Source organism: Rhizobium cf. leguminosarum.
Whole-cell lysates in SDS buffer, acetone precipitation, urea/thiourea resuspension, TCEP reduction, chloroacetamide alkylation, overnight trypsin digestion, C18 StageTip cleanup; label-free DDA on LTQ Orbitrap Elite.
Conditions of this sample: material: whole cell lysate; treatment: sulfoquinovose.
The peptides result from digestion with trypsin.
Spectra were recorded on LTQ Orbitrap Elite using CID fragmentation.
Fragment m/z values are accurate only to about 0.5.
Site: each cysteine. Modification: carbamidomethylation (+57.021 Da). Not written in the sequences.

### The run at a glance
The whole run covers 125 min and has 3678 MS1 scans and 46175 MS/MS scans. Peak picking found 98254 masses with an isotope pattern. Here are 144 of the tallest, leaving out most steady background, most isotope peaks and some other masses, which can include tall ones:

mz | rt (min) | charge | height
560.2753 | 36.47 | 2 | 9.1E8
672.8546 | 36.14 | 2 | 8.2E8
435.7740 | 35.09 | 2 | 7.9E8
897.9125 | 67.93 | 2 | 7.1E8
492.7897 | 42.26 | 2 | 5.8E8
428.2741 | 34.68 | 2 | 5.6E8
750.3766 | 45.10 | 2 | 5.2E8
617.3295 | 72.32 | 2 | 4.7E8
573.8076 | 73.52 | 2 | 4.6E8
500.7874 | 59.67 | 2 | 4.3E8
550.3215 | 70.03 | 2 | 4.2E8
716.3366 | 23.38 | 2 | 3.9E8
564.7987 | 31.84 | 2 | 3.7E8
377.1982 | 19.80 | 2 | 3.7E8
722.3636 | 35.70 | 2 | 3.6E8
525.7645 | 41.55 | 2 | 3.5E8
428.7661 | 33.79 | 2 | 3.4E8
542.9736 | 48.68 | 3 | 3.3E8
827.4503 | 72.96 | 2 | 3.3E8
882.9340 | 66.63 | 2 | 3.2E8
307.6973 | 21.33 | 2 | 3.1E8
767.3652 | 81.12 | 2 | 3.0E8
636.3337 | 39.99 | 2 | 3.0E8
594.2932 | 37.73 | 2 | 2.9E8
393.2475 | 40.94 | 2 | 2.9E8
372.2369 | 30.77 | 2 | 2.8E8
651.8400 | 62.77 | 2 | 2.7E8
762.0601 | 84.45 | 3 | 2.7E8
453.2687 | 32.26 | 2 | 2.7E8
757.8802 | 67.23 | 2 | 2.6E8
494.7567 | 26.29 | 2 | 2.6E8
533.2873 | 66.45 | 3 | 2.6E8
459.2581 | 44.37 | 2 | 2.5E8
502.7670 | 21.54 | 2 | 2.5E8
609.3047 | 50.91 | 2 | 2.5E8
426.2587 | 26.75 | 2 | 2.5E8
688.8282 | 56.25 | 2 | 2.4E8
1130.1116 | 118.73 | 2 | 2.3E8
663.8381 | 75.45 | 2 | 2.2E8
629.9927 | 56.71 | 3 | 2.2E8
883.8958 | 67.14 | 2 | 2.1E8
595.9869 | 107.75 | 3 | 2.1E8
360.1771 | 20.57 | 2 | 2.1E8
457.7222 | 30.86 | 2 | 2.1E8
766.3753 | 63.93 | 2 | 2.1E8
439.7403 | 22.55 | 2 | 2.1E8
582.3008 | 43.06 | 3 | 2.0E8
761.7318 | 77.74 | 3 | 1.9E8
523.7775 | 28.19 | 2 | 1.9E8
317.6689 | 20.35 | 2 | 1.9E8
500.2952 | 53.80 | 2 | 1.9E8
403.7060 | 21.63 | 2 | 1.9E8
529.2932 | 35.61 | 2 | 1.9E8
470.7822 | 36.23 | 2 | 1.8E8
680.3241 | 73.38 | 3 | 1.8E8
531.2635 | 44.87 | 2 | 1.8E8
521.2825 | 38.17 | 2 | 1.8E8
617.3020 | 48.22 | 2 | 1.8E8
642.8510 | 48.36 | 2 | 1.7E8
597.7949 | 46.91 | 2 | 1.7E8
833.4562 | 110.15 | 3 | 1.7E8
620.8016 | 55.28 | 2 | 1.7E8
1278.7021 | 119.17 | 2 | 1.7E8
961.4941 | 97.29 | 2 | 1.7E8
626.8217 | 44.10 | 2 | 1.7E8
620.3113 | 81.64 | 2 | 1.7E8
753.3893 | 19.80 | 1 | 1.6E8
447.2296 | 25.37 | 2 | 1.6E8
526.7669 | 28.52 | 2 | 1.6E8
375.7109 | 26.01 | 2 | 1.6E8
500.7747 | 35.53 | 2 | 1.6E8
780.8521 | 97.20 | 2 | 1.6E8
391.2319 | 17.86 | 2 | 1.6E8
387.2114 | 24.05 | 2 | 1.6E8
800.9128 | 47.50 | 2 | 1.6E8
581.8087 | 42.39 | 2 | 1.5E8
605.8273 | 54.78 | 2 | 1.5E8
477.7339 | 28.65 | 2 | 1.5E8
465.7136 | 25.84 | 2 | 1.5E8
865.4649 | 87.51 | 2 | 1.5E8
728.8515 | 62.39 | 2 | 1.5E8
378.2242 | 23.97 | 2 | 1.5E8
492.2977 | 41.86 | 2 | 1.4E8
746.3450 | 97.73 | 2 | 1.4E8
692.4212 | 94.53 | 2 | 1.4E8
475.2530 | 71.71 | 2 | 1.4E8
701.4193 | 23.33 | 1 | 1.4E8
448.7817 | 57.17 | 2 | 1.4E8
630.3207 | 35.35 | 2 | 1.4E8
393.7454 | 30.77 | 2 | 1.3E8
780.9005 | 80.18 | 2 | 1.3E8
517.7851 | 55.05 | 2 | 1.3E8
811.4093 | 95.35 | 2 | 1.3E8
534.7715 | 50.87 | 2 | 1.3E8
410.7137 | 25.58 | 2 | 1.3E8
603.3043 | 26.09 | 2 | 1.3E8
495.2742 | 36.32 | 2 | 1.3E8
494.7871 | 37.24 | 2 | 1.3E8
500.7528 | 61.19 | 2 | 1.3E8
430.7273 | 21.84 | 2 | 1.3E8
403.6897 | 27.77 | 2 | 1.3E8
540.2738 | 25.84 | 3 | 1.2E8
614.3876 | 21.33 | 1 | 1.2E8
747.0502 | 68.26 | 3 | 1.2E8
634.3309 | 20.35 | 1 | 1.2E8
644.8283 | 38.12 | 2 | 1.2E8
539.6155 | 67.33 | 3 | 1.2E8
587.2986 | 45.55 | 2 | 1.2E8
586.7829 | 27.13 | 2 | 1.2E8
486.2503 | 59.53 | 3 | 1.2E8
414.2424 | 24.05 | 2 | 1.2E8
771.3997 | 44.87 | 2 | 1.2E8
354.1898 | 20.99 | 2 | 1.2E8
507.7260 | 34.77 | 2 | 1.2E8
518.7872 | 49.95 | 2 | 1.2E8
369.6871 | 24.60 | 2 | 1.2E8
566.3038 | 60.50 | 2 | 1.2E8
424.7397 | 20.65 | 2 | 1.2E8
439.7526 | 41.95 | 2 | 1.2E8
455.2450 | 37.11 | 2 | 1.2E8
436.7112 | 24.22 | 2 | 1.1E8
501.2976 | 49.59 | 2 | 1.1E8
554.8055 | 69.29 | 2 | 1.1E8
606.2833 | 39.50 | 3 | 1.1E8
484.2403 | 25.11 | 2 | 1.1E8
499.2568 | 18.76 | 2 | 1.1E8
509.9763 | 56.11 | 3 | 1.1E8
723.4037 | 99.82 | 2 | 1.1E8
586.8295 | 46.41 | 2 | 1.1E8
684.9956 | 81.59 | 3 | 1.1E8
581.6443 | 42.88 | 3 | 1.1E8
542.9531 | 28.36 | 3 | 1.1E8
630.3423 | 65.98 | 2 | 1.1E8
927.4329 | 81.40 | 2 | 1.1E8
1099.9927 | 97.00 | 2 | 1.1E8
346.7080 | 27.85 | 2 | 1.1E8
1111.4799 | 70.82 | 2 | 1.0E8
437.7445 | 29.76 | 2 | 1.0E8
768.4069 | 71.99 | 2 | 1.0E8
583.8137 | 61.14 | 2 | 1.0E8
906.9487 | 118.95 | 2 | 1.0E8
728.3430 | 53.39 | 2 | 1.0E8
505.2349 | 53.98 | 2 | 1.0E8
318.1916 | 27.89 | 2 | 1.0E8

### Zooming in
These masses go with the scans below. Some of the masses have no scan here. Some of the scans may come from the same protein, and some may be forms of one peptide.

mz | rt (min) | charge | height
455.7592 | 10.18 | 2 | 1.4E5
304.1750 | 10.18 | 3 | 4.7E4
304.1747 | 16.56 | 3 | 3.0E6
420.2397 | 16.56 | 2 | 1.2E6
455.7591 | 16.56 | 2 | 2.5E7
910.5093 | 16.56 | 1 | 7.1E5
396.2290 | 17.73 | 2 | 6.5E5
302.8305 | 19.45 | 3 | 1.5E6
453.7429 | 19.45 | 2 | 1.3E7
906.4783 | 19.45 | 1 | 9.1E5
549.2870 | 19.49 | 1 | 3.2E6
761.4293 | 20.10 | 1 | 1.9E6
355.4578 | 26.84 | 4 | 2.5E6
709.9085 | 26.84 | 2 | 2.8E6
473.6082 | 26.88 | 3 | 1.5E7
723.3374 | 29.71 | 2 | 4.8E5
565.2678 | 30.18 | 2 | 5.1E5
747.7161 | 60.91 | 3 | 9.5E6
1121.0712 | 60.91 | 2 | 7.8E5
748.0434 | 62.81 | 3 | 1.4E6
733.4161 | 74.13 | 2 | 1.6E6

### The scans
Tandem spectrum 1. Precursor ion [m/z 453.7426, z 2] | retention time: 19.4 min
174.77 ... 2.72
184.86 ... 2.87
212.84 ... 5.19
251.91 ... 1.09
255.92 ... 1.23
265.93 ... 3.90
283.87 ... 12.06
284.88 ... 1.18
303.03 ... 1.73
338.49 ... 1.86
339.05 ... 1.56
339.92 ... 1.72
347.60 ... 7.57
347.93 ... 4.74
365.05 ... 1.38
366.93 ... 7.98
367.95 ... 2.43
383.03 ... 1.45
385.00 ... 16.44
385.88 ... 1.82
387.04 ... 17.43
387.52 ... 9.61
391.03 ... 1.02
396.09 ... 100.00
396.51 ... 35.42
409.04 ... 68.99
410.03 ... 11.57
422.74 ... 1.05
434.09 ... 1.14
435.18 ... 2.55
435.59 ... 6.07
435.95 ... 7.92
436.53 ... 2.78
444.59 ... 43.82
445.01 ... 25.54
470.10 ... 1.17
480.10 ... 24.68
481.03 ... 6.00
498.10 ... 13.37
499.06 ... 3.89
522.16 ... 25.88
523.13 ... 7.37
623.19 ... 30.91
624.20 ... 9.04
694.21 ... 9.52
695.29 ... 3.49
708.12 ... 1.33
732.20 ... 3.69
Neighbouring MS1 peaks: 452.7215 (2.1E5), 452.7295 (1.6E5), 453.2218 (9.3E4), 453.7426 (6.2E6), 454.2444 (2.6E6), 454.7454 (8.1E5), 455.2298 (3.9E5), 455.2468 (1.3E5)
Matched peaks: 409.04 = y_3; 522.16 = y_4; 623.19 = y_5; 694.21 = y_6; 347.60 = y_6++; 396.09 = y_7++; 212.84 = b_2; 283.87 = b_3; 385.00 = b_4; 498.10 = b_5; 732.20 = b_7; 387.04 = y_7-H2O++; 265.93 = b_3-H2O; 366.93 = b_4-H2O; 480.10 = b_5-H2O; 184.86 = a_2; 444.59 = p-H2O++; 367.95 = b_4-H2O iso1; 385.88 = b_4 iso1; 410.03 = y_3 iso1; 481.03 = b_5-H2O iso1; 499.06 = b_5 iso1; 523.13 = y_4 iso1; 624.20 = y_5 iso1; 695.29 = y_6 iso1
Interpretation: DPATLPHR (prob. 99%)
Protein: Glyceraldehyde-3-phosphate dehydrogenase (gapA, A0A154ILG0, Rhizobium leguminosarum)

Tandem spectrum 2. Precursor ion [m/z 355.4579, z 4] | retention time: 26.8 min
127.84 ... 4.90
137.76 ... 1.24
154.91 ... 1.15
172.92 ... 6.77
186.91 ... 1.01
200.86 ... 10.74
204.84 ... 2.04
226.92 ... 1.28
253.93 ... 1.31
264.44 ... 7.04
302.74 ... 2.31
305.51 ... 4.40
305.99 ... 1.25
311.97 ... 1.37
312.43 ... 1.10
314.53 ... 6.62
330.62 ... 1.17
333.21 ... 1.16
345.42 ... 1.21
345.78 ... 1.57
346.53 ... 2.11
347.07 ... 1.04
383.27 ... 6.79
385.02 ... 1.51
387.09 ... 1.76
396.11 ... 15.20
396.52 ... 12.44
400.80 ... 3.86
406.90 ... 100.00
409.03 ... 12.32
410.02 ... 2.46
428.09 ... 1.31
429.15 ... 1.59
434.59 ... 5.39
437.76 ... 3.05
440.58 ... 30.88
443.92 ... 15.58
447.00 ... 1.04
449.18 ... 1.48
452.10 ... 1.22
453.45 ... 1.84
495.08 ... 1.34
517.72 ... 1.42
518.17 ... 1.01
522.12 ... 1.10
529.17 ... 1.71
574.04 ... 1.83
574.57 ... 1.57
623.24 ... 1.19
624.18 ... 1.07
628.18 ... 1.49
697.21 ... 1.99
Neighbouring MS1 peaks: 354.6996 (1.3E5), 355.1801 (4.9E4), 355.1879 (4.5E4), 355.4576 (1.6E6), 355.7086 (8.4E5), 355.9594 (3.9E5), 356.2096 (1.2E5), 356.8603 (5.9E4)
Matched peaks: 409.03 = y_3; 396.11 = y_7++; 406.90 = y_11+++; 200.86 = b_2; 440.58 = y_12+++ or b_9-H2O++; 410.02 = y_3 iso1
Interpretation: VTAIKDPATLPHR (prob. 99%)
Protein: Glyceraldehyde-3-phosphate dehydrogenase (gapA, A0A154ILG0, Rhizobium leguminosarum)

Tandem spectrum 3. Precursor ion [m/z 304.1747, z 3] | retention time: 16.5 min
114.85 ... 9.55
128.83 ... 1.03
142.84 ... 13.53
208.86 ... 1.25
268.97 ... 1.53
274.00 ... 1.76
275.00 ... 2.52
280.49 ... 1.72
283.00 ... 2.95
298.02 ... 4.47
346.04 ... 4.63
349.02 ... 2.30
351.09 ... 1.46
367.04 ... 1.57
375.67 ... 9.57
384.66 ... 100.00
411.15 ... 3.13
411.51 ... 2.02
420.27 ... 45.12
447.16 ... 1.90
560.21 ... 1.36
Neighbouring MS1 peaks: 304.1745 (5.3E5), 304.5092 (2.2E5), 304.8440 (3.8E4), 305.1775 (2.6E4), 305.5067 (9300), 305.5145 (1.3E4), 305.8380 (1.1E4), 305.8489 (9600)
Matched peaks: 275.00 = y_3; 346.04 = y_4; 447.16 = y_5; 560.21 = y_6; 349.02 = y_7++; 384.66 = y_8++; 420.27 = y_9++; 142.84 = b_2; 351.09 = b_4; 283.00 = b_6++; 375.67 = y_8-H2O++; 411.15 = y_9-H2O++; 114.85 = a_2; 298.02 = p-H2O+++
Interpretation: AAAHLTAGAK (prob. 99%)
Protein: Glyceraldehyde-3-phosphate dehydrogenase (gapA, A0A154ILG0, Rhizobium leguminosarum)

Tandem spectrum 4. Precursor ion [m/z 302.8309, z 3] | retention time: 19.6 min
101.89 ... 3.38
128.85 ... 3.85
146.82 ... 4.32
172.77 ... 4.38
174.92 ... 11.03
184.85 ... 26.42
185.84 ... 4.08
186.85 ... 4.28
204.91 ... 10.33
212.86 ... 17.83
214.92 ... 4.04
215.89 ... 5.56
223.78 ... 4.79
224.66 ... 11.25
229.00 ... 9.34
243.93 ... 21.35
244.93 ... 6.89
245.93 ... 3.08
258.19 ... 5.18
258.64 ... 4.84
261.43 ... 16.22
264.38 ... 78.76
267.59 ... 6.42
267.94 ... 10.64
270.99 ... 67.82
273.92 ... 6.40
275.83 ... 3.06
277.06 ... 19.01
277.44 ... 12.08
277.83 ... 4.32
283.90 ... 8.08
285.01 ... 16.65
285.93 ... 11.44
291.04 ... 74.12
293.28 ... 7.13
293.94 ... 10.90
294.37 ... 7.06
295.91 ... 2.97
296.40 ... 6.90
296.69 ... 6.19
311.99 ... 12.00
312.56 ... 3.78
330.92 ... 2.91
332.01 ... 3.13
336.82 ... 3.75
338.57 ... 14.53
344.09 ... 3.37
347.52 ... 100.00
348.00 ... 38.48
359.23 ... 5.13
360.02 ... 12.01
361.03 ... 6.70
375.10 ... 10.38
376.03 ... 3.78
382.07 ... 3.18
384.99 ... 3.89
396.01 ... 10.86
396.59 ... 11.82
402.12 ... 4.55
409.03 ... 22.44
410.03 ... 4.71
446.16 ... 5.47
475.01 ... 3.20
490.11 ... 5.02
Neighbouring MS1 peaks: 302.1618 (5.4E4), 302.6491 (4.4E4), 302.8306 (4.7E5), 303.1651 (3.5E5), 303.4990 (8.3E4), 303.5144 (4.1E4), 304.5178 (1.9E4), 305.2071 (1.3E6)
Same neutral mass as scan 1, at another charge and at about the same time. Recurring here: that scan's b_2, b_3, b_4, y_3 and y_6++.
Matched peaks: 174.92 = y_1; 409.03 = y_3; 261.43 = y_4++; 347.52 = y_6++; 396.59 = y_7++; 264.38 = y_7+++; 212.86 = b_2; 283.90 = b_3; 384.99 = b_4; 293.94 = y_2-H2O; 184.85 = a_2; 311.99 = y_2 or y_5++; 410.03 = y_3 iso1
Interpretation: DPATLPHR (prob. 95%)
Protein: Glyceraldehyde-3-phosphate dehydrogenase (gapA, A0A154ILG0, Rhizobium leguminosarum)

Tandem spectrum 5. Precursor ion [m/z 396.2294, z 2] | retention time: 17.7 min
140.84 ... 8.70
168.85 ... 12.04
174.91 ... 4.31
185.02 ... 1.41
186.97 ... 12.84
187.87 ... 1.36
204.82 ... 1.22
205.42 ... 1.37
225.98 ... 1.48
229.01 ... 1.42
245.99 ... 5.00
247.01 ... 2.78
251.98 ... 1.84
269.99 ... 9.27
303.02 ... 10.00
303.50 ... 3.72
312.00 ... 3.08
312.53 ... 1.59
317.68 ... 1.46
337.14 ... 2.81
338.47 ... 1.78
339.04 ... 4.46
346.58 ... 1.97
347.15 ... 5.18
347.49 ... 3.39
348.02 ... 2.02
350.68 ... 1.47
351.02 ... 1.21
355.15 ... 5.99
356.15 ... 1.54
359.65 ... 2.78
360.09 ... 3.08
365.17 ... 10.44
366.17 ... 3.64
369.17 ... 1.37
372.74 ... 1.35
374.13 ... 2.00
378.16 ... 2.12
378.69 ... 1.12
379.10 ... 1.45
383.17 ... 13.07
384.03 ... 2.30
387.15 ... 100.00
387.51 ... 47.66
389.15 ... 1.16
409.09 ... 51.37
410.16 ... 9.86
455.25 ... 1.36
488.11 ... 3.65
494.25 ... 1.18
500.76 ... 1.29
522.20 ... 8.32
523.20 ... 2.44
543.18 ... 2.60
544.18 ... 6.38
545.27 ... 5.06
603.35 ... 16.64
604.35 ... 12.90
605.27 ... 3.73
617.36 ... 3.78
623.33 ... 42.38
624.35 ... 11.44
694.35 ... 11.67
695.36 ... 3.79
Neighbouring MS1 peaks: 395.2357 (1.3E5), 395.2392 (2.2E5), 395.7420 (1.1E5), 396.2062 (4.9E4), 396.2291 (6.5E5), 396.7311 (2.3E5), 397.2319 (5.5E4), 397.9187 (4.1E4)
Against scan 1, this peptide measures about 115.03 Da lighter. Shared peaks include scan 1's y_3, y_4, y_5 and y_6. Moved by the same mass: that scan's b_3 to 168.85 (b_2 here), b_4 to 269.99 (b_3 here), b_5 to 383.17 (b_4 here), b_7 to 617.36 (b_6 here).
Matched peaks: 174.91 = y_1; 312.00 = y_2; 409.09 = y_3; 522.20 = y_4; 623.33 = y_5; 694.35 = y_6; 168.85 = b_2; 269.99 = b_3; 383.17 = b_4; 617.36 = b_6; 303.02 = y_5-H2O++; 365.17 = b_4-H2O; 140.84 = a_2; 355.15 = a_4; 387.15 = p-H2O++; 366.17 = b_4-H2O iso1; 384.03 = b_4 iso1; 410.16 = y_3 iso1; 523.20 = y_4 iso1; 624.35 = y_5 iso1; 695.36 = y_6 iso1
Interpretation: PATLPHR (prob. 99%)
Protein: Glyceraldehyde-3-phosphate dehydrogenase (gapA, A0A154ILG0, Rhizobium leguminosarum)

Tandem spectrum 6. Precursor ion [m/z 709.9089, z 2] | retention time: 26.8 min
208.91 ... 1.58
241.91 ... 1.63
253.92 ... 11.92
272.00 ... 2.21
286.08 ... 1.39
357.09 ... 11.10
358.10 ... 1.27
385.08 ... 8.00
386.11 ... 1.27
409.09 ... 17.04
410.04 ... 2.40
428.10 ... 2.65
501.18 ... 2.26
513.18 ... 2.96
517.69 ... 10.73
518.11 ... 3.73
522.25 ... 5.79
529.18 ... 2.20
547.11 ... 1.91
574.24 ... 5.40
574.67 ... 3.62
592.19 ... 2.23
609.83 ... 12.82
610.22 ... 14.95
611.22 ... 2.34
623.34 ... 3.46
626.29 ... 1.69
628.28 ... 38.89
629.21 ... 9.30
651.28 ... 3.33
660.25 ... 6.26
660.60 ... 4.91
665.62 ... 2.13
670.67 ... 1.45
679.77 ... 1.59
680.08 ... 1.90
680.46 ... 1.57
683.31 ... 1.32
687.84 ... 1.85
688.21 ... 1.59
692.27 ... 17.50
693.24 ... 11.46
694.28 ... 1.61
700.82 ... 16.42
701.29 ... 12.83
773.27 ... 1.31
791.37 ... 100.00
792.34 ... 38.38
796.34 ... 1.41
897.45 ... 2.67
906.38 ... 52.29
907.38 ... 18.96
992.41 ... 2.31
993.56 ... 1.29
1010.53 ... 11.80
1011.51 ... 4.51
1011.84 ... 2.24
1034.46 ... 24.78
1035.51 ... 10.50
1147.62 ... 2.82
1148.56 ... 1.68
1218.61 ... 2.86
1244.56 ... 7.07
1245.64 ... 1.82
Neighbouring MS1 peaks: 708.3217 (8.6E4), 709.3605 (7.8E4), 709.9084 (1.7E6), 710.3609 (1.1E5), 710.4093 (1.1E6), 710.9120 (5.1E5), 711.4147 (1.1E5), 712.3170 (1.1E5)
Relative to scan 4, the neutral mass is about 512.33 Da heavier. The peaks in common include scan 4's y_3. Shifted by that mass, divided by the ion's charge: that scan's b_3 to 796.34 (b_8 here), b_4 to 897.45 (b_9 here), y_4++ to 517.69 (y_9++ here).
Matched peaks: 409.09 = y_3; 522.25 = y_4; 623.34 = y_5; 791.37 = y_7; 906.38 = y_8; 1034.46 = y_9; 517.69 = y_9++; 1147.62 = y_10; 574.24 = y_10++; 1218.61 = y_11; 609.83 = y_11++; 660.25 = y_12++; 272.00 = b_3; 385.08 = b_4; 513.18 = b_5; 628.28 = b_6; 796.34 = b_8; 897.45 = b_9; 1010.53 = b_10; 1244.56 = b_12; 651.28 = y_12-H2O++; 253.92 = b_3-H2O; 992.41 = b_10-H2O; 357.09 = a_4; 700.82 = p-H2O++; 386.11 = b_4 iso1; 410.04 = y_3 iso1; 629.21 = b_6 iso1; 792.34 = y_7 iso1; 907.38 = y_8 iso1; 1011.51 = b_10 iso1; 1035.51 = y_9 iso1; 1148.56 = y_10 iso1; 1245.64 = b_12 iso1
Interpretation: VTAIKDPATLPHR (prob. 99%)
Protein: Glyceraldehyde-3-phosphate dehydrogenase (gapA, A0A154ILG0, Rhizobium leguminosarum)

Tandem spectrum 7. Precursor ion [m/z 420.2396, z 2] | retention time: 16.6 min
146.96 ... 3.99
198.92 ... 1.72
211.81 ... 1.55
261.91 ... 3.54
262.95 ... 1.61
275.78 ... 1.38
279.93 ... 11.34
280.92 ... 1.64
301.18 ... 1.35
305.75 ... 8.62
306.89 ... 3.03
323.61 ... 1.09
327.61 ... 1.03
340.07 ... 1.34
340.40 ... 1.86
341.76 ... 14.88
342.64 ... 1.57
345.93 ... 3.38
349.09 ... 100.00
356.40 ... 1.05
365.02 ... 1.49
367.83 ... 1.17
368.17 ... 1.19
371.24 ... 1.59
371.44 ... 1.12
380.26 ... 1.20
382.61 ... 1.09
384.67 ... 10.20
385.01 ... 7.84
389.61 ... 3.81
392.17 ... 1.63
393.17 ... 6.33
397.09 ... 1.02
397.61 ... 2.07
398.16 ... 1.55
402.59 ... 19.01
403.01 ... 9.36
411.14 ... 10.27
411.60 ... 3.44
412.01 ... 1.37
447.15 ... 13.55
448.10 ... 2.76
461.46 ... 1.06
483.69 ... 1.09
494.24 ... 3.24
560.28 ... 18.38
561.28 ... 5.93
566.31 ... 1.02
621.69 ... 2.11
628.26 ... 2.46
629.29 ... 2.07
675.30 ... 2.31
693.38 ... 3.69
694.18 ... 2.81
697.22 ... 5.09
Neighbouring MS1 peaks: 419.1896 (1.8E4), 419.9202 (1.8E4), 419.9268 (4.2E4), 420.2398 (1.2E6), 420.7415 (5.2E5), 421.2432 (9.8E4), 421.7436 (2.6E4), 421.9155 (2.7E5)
Relative to scan 3, this peptide measures about 71.04 Da lighter. The two peak together, so the shorter may have broken off the longer in the ion source. The peaks in common include that scan's y_5, y_6, y_7++ and y_8++. Moved by the same mass: scan 3's b_4 to 279.93 (b_3 here).
Matched peaks: 146.96 = y_1; 447.15 = y_5; 560.28 = y_6; 697.22 = y_7; 349.09 = y_7++; 384.67 = y_8++; 279.93 = b_3; 393.17 = b_4; 494.24 = b_5; 693.38 = b_8; 261.91 = b_3-H2O; 675.30 = b_8-H2O; 411.14 = p-H2O++; 448.10 = y_5 iso1; 561.28 = y_6 iso1
Interpretation: AAHLTAGAK (prob. 99%)
Protein: Glyceraldehyde-3-phosphate dehydrogenase (gapA, A0A154ILG0, Rhizobium leguminosarum)

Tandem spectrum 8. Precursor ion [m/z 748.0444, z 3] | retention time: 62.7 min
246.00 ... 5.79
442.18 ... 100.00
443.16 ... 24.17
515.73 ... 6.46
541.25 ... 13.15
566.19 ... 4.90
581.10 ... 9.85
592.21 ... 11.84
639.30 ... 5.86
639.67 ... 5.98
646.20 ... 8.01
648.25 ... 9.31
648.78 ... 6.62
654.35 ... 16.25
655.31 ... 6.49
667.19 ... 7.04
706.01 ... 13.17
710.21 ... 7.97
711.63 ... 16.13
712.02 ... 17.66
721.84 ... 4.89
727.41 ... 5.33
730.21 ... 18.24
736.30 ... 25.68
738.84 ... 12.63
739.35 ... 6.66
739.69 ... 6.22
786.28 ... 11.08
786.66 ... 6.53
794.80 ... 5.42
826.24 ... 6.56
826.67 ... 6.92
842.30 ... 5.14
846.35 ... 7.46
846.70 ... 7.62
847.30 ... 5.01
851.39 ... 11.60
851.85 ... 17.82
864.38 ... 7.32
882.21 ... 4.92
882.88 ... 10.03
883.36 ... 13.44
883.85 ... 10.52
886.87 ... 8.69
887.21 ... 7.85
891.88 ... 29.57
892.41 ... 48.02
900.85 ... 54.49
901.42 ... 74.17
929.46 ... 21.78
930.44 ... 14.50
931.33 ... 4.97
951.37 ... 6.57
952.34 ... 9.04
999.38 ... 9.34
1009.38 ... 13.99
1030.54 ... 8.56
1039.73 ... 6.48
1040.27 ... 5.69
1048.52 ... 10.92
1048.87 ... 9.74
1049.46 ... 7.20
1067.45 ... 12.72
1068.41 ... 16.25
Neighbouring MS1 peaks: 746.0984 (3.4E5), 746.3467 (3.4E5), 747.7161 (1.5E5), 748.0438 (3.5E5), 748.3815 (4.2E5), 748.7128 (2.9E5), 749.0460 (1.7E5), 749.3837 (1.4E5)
Matched peaks: 246.00 = y_2; 442.18 = y_4; 541.25 = y_5; 654.35 = y_6; 929.46 = y_8; 1030.54 = y_9; 515.73 = y_9++; 566.19 = y_10++; 646.20 = y_11++; 882.88 = y_16++; 592.21 = b_5; 864.38 = b_8; 951.37 = b_9; 794.80 = b_14++; 851.85 = b_15++; 900.85 = b_16++; 999.38 = b_18++; 1048.52 = b_19++; 846.35 = b_8-H2O; 648.25 = b_12-H2O++; 842.30 = b_15-H2O++; 891.88 = b_16-H2O++; 786.28 = b_14-NH3++ or b_14-H2O++; 443.16 = y_4 iso1; 655.31 = y_6 iso1; 930.44 = y_8 iso1
Interpretation: EHLVISNASCTTN[+0.9840]CLVPVVK (prob. 98%)
Protein: Glyceraldehyde-3-phosphate dehydrogenase (gapA, A0A154ILG0, Rhizobium leguminosarum)

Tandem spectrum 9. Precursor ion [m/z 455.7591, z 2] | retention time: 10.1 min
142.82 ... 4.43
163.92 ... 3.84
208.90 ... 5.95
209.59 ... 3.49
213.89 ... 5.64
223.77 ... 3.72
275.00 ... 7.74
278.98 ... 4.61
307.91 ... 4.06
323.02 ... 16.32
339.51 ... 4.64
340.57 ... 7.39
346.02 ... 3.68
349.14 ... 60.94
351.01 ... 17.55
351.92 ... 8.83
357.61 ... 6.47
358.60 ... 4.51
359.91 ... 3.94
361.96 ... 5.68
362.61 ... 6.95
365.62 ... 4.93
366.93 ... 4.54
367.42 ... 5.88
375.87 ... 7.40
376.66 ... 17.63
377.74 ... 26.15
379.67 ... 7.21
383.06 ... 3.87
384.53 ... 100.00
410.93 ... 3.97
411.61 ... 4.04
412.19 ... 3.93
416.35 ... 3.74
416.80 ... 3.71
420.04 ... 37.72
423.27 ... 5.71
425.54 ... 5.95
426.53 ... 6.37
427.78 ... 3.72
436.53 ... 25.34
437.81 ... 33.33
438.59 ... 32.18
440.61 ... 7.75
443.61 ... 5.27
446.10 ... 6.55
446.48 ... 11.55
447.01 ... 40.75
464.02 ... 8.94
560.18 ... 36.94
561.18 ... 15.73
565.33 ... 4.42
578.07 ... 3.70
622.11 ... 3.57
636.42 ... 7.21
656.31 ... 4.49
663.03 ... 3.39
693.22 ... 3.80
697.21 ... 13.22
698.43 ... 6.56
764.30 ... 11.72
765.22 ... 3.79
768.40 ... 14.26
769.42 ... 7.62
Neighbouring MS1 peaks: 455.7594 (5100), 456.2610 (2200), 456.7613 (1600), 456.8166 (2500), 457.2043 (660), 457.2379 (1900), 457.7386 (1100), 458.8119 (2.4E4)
Same neutral mass as scan 3, at another charge, but 6 min earlier. Shared peaks include scan 3's b_4, y_3, y_4, y_6, y_7++, y_8++ and y_9++.
Matched peaks: 275.00 = y_3; 346.02 = y_4; 560.18 = y_6; 697.21 = y_7; 349.14 = y_7++; 768.40 = y_8; 384.53 = y_8++; 420.04 = y_9++; 213.89 = b_3; 351.01 = b_4; 464.02 = b_5; 693.22 = b_8; 764.30 = b_9; 446.10 = b_5-H2O; 323.02 = a_4; 446.48 = p-H2O++; 561.18 = y_6 iso1; 765.22 = b_9 iso1; 769.42 = y_8 iso1
Interpretation: AAAHLTAGAK (prob. 99%)
Protein: Glyceraldehyde-3-phosphate dehydrogenase (gapA, A0A154ILG0, Rhizobium leguminosarum)

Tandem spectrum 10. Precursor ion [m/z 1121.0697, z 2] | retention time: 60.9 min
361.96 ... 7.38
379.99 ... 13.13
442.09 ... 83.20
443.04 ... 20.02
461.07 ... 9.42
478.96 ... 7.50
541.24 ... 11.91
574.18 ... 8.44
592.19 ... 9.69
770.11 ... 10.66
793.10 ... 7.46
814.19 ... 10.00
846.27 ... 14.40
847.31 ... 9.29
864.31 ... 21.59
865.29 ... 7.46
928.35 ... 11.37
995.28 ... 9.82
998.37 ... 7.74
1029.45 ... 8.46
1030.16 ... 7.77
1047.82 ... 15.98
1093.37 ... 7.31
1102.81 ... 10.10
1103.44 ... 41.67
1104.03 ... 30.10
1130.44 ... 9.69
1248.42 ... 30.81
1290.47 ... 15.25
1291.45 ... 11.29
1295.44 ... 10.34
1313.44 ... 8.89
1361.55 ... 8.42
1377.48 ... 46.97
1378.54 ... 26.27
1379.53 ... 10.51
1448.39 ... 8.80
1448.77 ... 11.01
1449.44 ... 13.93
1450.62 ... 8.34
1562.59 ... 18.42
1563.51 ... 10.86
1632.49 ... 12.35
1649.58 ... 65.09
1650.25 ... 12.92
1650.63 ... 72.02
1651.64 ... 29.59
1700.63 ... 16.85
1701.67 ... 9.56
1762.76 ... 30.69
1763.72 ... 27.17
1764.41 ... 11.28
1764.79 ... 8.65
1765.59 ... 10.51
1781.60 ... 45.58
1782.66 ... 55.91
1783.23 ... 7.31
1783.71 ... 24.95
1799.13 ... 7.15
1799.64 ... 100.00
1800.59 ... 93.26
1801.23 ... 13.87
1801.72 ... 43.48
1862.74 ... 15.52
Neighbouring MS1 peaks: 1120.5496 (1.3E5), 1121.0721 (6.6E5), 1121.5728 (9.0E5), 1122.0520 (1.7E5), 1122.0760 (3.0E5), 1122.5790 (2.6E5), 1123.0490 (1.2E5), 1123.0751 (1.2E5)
Against scan 8, the neutral mass is about 0.99 Da lighter. The peaks in common include scan 8's b_5, b_8, y_4 and y_5.
Matched peaks: 442.09 = y_4; 541.24 = y_5; 814.19 = y_7; 928.35 = y_8; 1029.45 = y_9; 1130.44 = y_10; 1290.47 = y_11; 1377.48 = y_12; 1562.59 = y_14; 1649.58 = y_15; 1762.76 = y_16; 379.99 = b_3; 478.96 = b_4; 592.19 = b_5; 793.10 = b_7; 864.31 = b_8; 1313.44 = b_12; 1700.63 = b_15; 1799.64 = b_16; 998.37 = b_18++; 361.96 = b_3-H2O; 461.07 = b_4-H2O; 574.18 = b_5-H2O; 846.27 = b_8-H2O; 1093.37 = b_10-H2O; 1295.44 = b_12-H2O; 1781.60 = b_16-H2O; 1782.66 = b_16-NH3; 443.04 = y_4 iso1; 865.29 = b_8 iso1; 1291.45 = y_11 iso1; 1378.54 = y_12 iso1; 1563.51 = y_14 iso1; 1701.67 = b_15 iso1; 1763.72 = y_16 iso1; 1800.59 = b_16 iso1
Interpretation: EHLVISNASCTTNCLVPVVK (prob. 99%)
Protein: Glyceraldehyde-3-phosphate dehydrogenase (gapA, A0A154ILG0, Rhizobium leguminosarum)

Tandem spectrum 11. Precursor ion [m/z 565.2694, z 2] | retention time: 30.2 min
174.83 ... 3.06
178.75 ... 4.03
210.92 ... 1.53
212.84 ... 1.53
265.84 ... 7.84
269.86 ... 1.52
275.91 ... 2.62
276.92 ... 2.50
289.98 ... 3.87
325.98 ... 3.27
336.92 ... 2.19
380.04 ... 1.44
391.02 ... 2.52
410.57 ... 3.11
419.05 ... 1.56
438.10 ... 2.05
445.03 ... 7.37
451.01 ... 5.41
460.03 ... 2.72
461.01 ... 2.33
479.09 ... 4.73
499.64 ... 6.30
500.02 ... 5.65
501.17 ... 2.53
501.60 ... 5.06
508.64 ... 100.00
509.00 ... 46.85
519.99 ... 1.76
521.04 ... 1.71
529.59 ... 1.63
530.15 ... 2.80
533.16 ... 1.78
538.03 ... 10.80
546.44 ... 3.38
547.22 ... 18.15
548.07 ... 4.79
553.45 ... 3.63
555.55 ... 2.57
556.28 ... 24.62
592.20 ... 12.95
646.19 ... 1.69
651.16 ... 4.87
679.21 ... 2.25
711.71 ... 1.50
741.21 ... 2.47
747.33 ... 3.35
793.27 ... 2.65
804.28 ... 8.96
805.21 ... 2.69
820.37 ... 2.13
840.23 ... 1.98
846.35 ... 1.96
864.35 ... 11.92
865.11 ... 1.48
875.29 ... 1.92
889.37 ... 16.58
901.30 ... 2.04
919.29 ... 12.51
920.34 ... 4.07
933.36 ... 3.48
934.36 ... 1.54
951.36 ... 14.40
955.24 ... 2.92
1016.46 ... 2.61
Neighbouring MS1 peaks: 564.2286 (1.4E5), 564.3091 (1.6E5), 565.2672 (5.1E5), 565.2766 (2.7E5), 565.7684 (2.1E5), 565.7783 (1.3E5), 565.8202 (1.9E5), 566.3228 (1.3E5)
Relative to scan 10, the neutral mass is about 1111.60 Da lighter. Recurring here: scan 10's b_3, b_4, b_5, b_7 and b_8. Shifted by that mass: that scan's y_12 to 265.84 (y_2 here), y_14 to 451.01 (y_4 here), y_15 to 538.03 (y_5 here), y_16 to 651.16 (y_6 here).
Matched peaks: 265.84 = y_2; 336.92 = y_3; 451.01 = y_4; 538.03 = y_5; 651.16 = y_6; 380.04 = b_3; 479.09 = b_4; 592.20 = b_5; 679.21 = b_6; 793.27 = b_7; 864.35 = b_8; 951.36 = b_9; 933.36 = b_9-H2O; 556.28 = p-H2O++
Interpretation: EHLVISNASC (prob. 99%)
Protein: Glyceraldehyde-3-phosphate dehydrogenase (gapA, A0A154ILG0, Rhizobium leguminosarum)

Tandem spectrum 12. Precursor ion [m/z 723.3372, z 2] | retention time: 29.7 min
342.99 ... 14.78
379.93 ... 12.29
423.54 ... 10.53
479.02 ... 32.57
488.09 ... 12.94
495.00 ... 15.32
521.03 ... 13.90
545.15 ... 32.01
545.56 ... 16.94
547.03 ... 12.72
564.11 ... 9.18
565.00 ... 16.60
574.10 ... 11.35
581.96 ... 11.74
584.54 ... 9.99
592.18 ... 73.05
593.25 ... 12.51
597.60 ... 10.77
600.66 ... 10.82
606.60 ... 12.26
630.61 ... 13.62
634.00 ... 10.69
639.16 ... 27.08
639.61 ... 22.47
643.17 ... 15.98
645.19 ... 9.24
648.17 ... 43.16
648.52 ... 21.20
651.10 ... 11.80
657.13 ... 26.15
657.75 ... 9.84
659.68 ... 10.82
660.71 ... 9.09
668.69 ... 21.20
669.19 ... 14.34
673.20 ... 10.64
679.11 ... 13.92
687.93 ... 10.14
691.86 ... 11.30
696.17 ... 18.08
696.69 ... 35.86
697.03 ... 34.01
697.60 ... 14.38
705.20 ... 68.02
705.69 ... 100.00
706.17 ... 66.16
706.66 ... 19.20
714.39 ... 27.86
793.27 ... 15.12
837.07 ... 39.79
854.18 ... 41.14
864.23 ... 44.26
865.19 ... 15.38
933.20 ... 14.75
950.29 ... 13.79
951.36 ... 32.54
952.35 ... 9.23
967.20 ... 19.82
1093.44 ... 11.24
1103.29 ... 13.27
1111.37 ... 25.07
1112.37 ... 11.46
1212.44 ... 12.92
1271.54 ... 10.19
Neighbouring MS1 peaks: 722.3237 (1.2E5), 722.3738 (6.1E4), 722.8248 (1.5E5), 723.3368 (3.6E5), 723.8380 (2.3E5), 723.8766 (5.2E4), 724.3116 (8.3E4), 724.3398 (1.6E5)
Relative to scan 11, this peptide measures about 316.14 Da heavier. Shared peaks include that scan's b_3, b_4, b_5, b_6, b_7, b_8 and b_9. Moved by the same mass: that scan's y_2 to 581.96 (y_5 here), y_5 to 854.18 (y_8 here), y_6 to 967.20 (y_9 here).
Matched peaks: 495.00 = y_4; 581.96 = y_5; 854.18 = y_8; 967.20 = y_9; 379.93 = b_3; 479.02 = b_4; 592.18 = b_5; 679.11 = b_6; 793.27 = b_7; 864.23 = b_8; 951.36 = b_9; 1111.37 = b_10; 1212.44 = b_11; 950.29 = y_9-NH3; 574.10 = b_5-H2O; 1093.44 = b_10-H2O; 564.11 = y_5-H2O or a_5; 714.39 = p-H2O++; 593.25 = b_5 iso1; 865.19 = b_8 iso1; 952.35 = b_9 iso1; 1112.37 = b_10 iso1
Interpretation: EHLVISNASCTTN (prob. 99%)
Protein: Glyceraldehyde-3-phosphate dehydrogenase (gapA, A0A154ILG0, Rhizobium leguminosarum)

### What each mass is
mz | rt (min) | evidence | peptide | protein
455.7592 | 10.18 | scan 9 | AAAHLTAGAK | gapA
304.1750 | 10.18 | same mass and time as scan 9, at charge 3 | AAAHLTAGAK | gapA
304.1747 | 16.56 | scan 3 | AAAHLTAGAK | gapA
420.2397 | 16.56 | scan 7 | AAHLTAGAK | gapA
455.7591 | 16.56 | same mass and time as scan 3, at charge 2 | AAAHLTAGAK | gapA
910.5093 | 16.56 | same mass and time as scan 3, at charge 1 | AAAHLTAGAK | gapA
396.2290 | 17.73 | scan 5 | PATLPHR | gapA
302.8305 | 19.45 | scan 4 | DPATLPHR | gapA
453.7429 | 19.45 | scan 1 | DPATLPHR | gapA
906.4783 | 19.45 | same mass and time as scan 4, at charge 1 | DPATLPHR | gapA
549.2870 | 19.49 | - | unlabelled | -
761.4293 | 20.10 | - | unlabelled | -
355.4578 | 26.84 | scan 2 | VTAIKDPATLPHR | gapA
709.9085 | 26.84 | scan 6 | VTAIKDPATLPHR | gapA
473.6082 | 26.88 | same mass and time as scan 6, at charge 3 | VTAIKDPATLPHR | gapA
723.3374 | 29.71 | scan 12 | EHLVISNASCTTN | gapA
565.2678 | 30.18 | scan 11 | EHLVISNASC | gapA
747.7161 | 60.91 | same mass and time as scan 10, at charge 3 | EHLVISNASCTTNCLVPVVK | gapA
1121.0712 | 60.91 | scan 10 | EHLVISNASCTTNCLVPVVK | gapA
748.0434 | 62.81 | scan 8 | EHLVISNASCTTN[+0.9840]CLVPVVK | gapA
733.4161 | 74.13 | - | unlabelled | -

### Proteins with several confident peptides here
- Scans 1, 2, 3, 4, 5, 6, 7, 8, 9, 10, 11 and 12: 8 peptides of Glyceraldehyde-3-phosphate dehydrogenase (gapA, A0A154ILG0, Rhizobium leguminosarum). These scans cover residues 77-89, 109-118 and 145-164 of its 336 residues.